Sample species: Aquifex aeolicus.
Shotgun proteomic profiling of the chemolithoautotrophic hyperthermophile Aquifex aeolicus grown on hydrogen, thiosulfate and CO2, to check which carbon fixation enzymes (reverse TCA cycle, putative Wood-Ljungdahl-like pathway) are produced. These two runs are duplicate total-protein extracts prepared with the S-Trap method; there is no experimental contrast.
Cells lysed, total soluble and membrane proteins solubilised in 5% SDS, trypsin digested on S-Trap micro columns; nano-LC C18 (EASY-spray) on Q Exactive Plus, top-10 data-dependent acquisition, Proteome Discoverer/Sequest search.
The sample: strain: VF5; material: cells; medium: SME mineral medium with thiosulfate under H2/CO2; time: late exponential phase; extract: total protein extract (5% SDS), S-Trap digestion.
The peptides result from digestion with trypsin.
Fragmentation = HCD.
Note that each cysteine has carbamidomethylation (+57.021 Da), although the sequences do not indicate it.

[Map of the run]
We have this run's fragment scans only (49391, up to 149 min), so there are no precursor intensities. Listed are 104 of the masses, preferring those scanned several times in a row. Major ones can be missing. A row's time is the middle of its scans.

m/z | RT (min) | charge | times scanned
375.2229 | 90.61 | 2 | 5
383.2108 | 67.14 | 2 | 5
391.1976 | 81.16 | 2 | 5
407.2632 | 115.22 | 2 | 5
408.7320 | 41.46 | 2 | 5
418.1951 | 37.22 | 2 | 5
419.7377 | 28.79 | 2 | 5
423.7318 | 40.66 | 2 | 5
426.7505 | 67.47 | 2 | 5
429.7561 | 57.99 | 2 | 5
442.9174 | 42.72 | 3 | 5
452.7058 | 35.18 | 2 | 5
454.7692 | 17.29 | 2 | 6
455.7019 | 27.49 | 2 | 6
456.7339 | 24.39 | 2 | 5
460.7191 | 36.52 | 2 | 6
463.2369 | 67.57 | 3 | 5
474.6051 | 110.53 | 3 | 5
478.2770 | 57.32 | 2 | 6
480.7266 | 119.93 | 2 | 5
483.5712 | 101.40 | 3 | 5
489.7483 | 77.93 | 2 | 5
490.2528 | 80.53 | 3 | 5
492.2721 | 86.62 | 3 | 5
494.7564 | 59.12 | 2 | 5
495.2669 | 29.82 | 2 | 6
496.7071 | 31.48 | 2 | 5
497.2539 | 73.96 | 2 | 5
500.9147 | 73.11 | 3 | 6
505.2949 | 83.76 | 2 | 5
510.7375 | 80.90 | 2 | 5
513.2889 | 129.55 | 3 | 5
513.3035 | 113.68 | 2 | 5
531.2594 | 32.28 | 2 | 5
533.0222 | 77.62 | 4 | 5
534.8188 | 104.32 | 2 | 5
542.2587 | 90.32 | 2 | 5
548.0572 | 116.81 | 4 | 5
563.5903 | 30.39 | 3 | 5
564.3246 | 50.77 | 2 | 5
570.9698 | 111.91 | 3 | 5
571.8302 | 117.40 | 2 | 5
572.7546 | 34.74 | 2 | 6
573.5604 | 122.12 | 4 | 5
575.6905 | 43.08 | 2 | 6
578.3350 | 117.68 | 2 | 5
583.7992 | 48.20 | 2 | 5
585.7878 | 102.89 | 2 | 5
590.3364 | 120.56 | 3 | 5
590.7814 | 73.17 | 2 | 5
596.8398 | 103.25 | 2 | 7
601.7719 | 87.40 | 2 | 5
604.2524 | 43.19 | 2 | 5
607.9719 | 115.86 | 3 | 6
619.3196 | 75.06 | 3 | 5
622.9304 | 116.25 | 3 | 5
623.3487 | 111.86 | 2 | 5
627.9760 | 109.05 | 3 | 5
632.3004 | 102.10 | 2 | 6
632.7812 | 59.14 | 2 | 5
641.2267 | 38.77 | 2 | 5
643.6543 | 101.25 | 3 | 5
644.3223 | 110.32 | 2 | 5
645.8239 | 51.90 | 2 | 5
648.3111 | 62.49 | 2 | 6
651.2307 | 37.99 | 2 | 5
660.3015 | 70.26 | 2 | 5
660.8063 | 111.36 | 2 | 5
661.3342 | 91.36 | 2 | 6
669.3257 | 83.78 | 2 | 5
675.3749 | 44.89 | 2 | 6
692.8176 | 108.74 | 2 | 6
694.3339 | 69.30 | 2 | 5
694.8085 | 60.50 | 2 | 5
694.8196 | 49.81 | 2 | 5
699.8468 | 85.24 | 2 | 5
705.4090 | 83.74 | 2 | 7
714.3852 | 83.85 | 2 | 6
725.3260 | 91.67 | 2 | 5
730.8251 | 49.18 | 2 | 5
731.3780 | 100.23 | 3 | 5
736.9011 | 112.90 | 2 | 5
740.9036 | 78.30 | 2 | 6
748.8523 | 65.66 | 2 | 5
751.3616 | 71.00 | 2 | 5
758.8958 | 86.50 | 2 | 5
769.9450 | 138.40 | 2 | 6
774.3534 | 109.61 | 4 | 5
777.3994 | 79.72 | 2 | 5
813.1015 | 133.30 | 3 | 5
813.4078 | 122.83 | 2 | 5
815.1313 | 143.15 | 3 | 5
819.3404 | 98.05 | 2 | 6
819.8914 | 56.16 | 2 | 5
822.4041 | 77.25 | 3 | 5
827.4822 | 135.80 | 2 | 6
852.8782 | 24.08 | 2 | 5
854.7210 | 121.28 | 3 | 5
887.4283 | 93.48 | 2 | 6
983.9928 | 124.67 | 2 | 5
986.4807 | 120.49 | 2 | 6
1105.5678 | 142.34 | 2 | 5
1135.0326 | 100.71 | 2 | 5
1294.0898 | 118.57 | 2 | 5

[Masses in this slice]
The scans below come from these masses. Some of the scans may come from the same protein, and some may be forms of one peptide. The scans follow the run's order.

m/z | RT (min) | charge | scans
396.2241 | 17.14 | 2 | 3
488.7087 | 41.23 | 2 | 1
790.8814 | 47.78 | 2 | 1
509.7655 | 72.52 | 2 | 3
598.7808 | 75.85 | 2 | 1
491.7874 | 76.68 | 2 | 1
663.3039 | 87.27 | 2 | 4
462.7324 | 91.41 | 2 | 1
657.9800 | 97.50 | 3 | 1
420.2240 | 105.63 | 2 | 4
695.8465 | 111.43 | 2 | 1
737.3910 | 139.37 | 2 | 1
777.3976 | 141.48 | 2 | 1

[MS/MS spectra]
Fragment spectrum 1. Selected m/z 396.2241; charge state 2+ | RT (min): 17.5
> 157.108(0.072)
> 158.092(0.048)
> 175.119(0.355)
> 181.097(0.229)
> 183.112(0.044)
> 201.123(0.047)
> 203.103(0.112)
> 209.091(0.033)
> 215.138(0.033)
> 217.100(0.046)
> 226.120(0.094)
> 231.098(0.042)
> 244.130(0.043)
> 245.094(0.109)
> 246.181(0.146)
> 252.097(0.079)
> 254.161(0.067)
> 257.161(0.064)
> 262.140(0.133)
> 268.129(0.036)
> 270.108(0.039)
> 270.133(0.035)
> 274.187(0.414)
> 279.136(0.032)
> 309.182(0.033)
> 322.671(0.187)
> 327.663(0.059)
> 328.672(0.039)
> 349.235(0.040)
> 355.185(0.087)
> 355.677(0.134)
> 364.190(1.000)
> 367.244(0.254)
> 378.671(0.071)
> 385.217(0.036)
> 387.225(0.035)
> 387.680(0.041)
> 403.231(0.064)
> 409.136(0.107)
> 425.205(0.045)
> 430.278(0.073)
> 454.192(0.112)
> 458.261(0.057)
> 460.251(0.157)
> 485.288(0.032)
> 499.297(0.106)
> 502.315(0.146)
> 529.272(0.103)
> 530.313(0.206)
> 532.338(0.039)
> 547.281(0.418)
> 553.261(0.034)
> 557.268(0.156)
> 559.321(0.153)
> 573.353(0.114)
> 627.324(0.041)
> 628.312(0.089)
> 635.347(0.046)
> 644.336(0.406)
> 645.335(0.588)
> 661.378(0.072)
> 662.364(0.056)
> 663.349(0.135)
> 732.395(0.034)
Assignments: no assignments
Candidate peptides: not identified

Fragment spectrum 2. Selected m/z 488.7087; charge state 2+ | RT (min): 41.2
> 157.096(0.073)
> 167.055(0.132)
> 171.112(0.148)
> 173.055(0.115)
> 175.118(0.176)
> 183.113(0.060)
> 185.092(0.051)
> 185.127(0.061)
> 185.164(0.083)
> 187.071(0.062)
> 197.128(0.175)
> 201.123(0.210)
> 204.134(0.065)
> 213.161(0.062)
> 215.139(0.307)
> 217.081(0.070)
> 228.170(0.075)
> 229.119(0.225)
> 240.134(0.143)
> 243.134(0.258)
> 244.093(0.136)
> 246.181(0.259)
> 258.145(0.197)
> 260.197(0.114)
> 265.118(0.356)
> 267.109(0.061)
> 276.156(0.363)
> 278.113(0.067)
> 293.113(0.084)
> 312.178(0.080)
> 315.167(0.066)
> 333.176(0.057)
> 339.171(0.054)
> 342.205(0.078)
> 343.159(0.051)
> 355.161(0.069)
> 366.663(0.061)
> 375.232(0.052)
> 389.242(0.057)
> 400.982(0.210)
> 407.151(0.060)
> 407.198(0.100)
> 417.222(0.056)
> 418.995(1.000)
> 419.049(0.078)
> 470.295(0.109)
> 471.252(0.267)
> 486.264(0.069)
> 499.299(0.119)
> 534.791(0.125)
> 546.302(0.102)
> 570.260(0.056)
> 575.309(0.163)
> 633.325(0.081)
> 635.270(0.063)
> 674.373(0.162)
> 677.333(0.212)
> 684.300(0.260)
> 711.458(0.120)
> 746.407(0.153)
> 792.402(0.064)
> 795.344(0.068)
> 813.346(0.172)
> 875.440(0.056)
Assignments: 276.156: y2; 407.198: y3; 570.260: y4; 684.300: y5; 813.346: y6; 293.113: b2; 407.151: b3; 258.145: y2-H2O; 795.344: y6-H2O; 265.118: a2
Candidate peptides:
#1 YENYMEK	firm

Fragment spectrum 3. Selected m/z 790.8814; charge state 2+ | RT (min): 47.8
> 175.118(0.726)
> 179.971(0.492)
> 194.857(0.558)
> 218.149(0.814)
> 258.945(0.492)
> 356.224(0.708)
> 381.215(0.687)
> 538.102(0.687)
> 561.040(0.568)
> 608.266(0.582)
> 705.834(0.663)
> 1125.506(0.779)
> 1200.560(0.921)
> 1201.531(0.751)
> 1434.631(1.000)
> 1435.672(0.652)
Assignments: 218.149: y2; 381.215: y3; 1125.506: y10; 705.834: y13²⁺; 1200.560: b12; 1434.631: b14
Candidate peptides:
#1 LGGEVSGARDEEYAK	good

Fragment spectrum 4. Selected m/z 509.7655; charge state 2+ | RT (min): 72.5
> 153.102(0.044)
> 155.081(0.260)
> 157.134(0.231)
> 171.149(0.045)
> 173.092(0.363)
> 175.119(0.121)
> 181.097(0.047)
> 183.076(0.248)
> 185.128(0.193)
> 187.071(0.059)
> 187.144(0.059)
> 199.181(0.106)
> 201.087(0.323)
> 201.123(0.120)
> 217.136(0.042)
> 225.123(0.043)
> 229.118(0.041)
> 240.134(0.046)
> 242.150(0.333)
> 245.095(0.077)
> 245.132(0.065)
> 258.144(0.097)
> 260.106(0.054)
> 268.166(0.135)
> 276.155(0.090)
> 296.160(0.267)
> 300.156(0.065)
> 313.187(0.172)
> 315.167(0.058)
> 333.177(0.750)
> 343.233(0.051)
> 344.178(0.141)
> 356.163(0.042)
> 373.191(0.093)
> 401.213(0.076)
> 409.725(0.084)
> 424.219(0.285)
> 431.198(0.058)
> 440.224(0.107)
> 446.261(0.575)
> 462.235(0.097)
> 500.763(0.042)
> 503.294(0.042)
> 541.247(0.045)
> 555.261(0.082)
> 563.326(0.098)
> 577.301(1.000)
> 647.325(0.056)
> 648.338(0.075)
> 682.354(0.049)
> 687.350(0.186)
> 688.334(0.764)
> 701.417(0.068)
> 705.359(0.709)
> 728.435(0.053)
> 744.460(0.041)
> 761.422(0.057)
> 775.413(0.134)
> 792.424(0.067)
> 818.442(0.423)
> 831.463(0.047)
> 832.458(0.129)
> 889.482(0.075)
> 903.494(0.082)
Assignments: 276.155: y2; 333.177: y3; 446.261: y4; 577.301: y5; 705.359: y6; 818.442: y7; 409.725: y7²⁺; 889.482: y8; 201.087: b2; 258.144: y2-H2O; 315.167: y3-H2O; 687.350: y6-H2O; 688.334: y6-NH3; 344.178: y6-H2O²⁺; 401.213: y7-NH3²⁺; 183.076: b2-H2O; 296.160: b3-H2O; 424.219: b4-H2O; 555.261: b5-H2O; 173.092: a2; 500.763: precursor-H2O²⁺; 157.134: int. AL-CO; 185.128: int. AL; 187.071: int. GE; 217.136: int. ML-CO; 242.150: int. LQ; 245.132: int. ML; 260.106: int. QM; 300.156: int. LGE; 313.187: int. ALQ; 373.191: int. LQM; 431.198: int. MLGE
Candidate peptides:
#1 EALQMLGEK	firm

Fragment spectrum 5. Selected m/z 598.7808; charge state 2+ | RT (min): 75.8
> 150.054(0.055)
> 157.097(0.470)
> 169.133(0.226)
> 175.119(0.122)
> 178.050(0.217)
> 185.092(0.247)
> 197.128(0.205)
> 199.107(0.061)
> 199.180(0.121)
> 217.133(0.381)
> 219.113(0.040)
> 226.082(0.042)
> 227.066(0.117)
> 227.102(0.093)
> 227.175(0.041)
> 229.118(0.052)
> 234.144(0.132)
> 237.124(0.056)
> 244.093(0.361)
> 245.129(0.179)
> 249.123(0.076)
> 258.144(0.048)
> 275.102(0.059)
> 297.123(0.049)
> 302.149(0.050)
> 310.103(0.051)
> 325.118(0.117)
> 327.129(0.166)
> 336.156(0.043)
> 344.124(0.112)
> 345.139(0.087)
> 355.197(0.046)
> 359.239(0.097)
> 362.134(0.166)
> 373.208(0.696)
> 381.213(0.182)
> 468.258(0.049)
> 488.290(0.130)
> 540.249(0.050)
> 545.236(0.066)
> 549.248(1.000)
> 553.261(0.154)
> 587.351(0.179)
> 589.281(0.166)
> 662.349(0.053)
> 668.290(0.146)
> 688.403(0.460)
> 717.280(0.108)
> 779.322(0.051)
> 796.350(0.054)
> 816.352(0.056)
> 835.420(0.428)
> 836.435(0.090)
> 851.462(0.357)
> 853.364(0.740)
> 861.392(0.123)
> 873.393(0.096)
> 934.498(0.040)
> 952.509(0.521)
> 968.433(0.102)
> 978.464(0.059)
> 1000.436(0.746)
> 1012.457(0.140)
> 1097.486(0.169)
Assignments: 234.144: y2; 381.213: y3; 553.261: y5; 668.290: y6; 796.350: y7; 853.364: y8; 1000.436: y9; 1097.486: y10; 549.248: y10²⁺; 197.128: b2; 816.352: b8; 779.322: y7-NH3; 169.133: a2; 302.149: int. PFG; 545.236: int. PFGQD
Candidate peptides:
#1 VPFGQDGDFSK	firm

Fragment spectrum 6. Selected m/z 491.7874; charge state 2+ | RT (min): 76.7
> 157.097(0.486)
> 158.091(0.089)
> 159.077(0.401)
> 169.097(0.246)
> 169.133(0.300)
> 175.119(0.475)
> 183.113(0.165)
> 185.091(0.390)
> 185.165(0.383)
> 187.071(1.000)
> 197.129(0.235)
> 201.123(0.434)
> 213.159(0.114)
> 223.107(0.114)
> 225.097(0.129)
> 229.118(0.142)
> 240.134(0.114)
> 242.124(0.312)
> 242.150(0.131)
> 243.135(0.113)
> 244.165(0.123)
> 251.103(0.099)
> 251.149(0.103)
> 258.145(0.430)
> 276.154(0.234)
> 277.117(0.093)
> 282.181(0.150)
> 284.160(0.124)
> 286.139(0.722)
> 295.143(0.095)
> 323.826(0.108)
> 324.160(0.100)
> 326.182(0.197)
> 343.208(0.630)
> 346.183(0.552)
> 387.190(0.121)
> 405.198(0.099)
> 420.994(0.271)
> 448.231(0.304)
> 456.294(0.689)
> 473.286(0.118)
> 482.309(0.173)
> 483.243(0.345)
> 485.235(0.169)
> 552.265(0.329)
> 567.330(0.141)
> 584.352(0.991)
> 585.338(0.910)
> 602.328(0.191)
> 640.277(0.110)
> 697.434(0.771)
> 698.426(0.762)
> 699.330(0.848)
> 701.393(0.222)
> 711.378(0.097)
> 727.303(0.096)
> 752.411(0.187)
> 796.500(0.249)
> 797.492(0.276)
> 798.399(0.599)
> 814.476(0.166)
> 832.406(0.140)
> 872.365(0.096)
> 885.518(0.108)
Assignments: 175.119: y1; 473.286: y5; 602.328: y6; 701.393: y7; 814.476: y8; 885.518: y9; 169.097: b2; 282.181: b3; 158.091: y1-NH3
Candidate peptides:
#1 PALVELGAGR	good

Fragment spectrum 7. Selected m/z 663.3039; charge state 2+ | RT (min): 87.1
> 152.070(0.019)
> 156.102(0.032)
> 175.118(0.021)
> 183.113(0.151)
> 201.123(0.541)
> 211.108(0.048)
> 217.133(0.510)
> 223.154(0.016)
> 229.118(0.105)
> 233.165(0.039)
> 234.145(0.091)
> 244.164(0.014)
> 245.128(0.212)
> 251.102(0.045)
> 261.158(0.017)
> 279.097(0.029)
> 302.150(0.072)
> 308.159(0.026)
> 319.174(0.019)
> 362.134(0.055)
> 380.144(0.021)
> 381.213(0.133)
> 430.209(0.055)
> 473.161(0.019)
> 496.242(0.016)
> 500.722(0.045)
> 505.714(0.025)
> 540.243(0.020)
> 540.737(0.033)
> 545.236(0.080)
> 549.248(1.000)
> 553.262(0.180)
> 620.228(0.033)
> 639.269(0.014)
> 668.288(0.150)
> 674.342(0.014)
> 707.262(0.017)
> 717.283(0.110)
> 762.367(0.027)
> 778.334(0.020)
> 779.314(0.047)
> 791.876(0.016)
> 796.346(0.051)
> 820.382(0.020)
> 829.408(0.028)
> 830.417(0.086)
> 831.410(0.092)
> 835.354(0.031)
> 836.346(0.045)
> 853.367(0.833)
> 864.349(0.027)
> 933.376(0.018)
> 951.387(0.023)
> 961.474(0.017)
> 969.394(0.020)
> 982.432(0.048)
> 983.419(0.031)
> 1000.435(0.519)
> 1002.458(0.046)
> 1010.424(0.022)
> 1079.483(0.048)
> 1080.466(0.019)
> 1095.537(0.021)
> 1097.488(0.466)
Compared with scan 5, this peptide measures about 129.05 Da heavier. Recurring here: that scan's y3, y5, y6, y7, y8, y9, y10 and y10²⁺.
Assignments: 234.145: y2; 381.213: y3; 496.242: y4; 553.262: y5; 668.288: y6; 796.346: y7; 853.367: y8; 1000.435: y9; 500.722: y9²⁺; 1097.488: y10; 549.248: y10²⁺; 229.118: b2; 778.334: y7-H2O; 779.314: y7-NH3; 835.354: y8-H2O; 836.346: y8-NH3; 982.432: y9-H2O; 1079.483: y10-H2O; 1080.466: y10-NH3; 540.243: y10-H2O²⁺; 540.737: y10-NH3²⁺; 211.108: b2-H2O; 308.159: b3-H2O; 201.123: a2; 217.133: int. PF-CO; 245.128: int. PF; 302.150: int. PFG; 430.209: int. PFGQ; 545.236: int. PFGQD
Candidate peptides:
#1 EVPFGQDGDFSK	firm

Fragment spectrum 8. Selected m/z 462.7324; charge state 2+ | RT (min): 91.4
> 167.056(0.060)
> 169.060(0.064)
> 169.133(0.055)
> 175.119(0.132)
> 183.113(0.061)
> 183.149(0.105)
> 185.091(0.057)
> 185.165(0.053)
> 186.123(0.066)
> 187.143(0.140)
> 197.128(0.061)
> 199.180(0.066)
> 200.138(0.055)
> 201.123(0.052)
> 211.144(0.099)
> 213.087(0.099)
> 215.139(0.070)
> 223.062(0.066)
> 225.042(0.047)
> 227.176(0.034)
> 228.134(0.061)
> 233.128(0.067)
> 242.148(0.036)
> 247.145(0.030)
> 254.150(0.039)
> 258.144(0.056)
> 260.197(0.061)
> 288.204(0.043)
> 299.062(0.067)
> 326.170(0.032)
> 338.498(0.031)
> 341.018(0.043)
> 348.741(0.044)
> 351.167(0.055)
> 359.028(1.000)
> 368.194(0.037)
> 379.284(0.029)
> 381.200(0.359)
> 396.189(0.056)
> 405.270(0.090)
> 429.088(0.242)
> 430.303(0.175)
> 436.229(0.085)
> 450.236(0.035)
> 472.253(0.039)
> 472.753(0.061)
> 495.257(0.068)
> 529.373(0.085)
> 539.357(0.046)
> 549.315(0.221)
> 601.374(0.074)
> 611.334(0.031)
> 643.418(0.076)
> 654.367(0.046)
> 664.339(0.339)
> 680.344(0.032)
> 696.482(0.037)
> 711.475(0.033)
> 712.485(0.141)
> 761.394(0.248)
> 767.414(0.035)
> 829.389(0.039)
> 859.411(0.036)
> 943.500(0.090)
Assignments: 175.119: y1; 436.229: y3; 549.315: y4; 664.339: y5; 761.394: y6; 381.200: y6²⁺; 233.128: a2; 326.170: int. PDL
Candidate peptides:
#1 YPDLFNR	firm

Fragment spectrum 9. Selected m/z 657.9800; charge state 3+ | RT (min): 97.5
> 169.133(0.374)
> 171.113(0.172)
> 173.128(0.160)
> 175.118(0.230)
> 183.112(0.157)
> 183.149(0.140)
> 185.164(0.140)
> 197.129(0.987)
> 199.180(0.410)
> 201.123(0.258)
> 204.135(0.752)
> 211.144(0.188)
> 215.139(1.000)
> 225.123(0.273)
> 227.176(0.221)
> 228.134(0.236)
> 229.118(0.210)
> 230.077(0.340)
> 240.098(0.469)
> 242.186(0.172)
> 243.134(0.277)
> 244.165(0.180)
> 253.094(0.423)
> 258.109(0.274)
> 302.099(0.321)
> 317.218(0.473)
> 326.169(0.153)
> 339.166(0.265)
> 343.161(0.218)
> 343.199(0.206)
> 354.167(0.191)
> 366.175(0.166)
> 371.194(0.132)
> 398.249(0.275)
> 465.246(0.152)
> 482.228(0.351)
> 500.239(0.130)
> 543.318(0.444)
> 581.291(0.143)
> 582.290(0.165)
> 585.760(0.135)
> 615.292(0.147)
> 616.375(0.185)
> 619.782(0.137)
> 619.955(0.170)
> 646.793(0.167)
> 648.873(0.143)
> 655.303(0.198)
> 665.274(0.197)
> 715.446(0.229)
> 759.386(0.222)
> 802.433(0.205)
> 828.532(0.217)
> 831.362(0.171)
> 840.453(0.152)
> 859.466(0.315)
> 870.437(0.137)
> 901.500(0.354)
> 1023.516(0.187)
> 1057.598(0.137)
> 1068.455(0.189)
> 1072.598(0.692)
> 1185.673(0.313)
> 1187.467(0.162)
Assignments: no assignments
Candidate peptides: none found

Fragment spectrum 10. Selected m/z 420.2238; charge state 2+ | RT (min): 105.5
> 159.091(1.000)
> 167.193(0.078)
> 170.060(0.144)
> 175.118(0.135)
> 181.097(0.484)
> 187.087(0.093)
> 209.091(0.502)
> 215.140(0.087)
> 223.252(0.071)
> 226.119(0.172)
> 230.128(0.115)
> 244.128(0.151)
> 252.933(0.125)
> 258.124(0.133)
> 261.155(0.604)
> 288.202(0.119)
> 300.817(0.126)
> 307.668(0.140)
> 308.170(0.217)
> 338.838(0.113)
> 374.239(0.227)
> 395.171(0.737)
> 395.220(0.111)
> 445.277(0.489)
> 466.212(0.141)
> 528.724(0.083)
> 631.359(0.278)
Assignments: 261.155: y2; 374.239: y3; 445.277: y4; 631.359: y5; 209.091: b2; 395.171: b3; 466.212: b4; 244.128: y2-NH3; 307.668: y5-NH3²⁺; 181.097: a2; 230.128: int. WA-CO; 258.124: int. WA; 159.091: imm W
Candidate peptides:
#1 [-17.0265]-QPWALNK	firm

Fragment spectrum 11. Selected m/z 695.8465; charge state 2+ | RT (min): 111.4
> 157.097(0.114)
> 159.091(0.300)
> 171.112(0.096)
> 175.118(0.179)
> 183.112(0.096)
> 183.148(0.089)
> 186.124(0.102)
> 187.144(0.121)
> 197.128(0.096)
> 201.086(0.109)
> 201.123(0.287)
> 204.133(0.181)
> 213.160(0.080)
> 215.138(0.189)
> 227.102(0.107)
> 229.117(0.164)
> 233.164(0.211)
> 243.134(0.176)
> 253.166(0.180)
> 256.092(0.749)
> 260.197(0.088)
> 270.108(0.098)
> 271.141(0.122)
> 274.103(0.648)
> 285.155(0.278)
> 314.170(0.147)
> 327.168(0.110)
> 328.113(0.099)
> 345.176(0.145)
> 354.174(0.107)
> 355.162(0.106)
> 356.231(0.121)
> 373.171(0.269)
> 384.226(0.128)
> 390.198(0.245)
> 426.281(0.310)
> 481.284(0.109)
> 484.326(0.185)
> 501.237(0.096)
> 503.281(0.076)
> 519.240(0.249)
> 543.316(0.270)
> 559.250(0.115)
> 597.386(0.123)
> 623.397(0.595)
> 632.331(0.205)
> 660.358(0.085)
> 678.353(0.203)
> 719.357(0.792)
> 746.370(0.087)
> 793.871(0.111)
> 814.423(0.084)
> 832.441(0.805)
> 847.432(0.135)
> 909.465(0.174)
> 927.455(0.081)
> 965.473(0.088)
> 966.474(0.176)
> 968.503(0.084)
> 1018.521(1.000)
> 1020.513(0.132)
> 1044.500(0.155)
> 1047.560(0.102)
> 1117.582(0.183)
Assignments: 390.198: y3; 519.240: y4; 632.331: y5; 719.357: y6; 832.441: y7; 1018.521: y8; 1117.582: y9; 274.103: b3; 373.171: b4; 559.250: b5; 814.423: y7-H2O; 256.092: b3-H2O; 355.162: b4-H2O; 345.176: a4; 183.112: int. LS-H2O; 201.123: int. LS; 215.138: int. LE-CO; 229.117: int. EV; 243.134: int. LE; 159.091: imm W
Candidate peptides:
#1 GSEVWLSLENEK	firm

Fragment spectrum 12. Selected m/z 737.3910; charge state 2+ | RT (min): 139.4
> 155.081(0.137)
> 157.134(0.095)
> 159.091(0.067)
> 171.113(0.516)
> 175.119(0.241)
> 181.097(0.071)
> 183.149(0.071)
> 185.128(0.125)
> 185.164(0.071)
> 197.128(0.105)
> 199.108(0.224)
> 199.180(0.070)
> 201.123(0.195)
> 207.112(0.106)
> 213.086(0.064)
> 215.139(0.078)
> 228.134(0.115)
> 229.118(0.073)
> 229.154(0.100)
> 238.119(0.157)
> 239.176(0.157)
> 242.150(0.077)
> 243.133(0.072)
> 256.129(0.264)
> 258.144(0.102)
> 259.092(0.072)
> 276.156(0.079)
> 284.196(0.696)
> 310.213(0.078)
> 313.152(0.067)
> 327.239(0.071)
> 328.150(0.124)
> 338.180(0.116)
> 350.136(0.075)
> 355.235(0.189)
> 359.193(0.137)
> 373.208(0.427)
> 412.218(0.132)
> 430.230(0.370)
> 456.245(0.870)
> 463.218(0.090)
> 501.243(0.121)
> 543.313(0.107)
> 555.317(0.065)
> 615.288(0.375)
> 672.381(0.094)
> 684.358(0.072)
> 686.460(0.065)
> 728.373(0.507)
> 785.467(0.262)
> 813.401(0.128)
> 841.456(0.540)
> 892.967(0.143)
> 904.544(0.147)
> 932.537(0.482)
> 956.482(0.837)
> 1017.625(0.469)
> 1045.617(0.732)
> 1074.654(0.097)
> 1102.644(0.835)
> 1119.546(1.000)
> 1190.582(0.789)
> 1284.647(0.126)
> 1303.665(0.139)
Assignments: 175.119: y1; 338.180: y2; 501.243: y3; 615.288: y4; 728.373: y5; 841.456: y6; 956.482: y7; 1119.546: y8; 1190.582: y9; 1303.665: y10; 171.113: b2; 284.196: b3; 355.235: b4; 327.239: a4; 157.134: int. LA-CO; 185.128: int. LA; 201.123: int. DI-CO; 228.134: int. LN; 229.118: int. DI; 350.136: int. AYD; 456.245: int. DILN; 463.218: int. LAYD
Candidate peptides:
#1 GLLAYDILNYYR	firm

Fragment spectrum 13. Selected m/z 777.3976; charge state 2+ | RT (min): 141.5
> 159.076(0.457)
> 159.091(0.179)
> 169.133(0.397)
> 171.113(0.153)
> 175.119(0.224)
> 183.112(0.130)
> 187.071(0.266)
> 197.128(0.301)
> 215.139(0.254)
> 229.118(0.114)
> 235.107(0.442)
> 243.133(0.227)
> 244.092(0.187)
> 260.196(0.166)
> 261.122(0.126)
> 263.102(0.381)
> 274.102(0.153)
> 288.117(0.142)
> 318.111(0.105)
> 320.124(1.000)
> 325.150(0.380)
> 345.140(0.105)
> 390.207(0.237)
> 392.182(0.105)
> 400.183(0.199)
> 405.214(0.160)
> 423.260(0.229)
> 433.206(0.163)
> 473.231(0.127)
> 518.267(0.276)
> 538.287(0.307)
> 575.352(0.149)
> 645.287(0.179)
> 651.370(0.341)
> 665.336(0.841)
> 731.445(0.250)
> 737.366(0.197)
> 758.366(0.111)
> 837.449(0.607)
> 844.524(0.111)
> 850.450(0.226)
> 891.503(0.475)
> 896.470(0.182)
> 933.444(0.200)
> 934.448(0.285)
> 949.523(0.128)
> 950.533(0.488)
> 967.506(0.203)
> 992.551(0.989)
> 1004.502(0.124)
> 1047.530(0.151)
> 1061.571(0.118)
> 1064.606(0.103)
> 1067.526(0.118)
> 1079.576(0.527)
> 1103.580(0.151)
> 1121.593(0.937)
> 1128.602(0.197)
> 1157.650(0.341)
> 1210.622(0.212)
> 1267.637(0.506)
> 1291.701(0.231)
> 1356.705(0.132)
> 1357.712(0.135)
Assignments: 175.119: y1; 390.207: y3; 518.267: y4; 665.336: y5; 891.503: y7; 992.551: y8; 1121.593: y9; 1291.701: y11; 263.102: b2; 320.124: b3; 433.206: b4; 1103.580: y9-H2O; 645.287: b6-H2O; 758.366: b7-H2O; 235.107: a2; 405.214: a4
Candidate peptides:
#1 DFGLETILFQSQR	good

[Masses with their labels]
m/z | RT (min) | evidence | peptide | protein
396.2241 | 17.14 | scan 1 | unlabelled | -
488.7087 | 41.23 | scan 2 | YENYMEK | metG
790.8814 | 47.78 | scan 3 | LGGEVSGARDEEYAK | metG
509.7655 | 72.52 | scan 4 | EALQMLGEK | metG
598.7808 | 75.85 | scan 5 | VPFGQDGDFSK | metG
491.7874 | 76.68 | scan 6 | PALVELGAGR | Class I SAM-dependent methyltransferase (O66873)
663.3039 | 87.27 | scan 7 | EVPFGQDGDFSK | metG
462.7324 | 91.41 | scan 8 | YPDLFNR | Class I SAM-dependent methyltransferase (O66873)
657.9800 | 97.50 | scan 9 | unlabelled | -
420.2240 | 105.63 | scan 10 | [-17.0265]-QPWALNK | metG
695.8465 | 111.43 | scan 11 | GSEVWLSLENEK | Class I SAM-dependent methyltransferase (O66873)
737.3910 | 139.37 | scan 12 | GLLAYDILNYYR | Class I SAM-dependent methyltransferase (O66873)
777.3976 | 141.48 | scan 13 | DFGLETILFQSQR | Class I SAM-dependent methyltransferase (O66873)

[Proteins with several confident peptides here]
- Scans 2, 3, 4, 5, 7 and 10: 6 peptides of Methionine--tRNA ligase (metG, O67298). These scans cover residues 325-336, 366-380, 389-395, 420-426 and 461-469 of its 497 residues.
- Scans 6, 8, 11, 12 and 13: 5 peptides of Class I SAM-dependent methyltransferase (aq_622, O66873). These scans cover residues 55-76, 79-85, 150-161 and 256-268 of its 320 residues.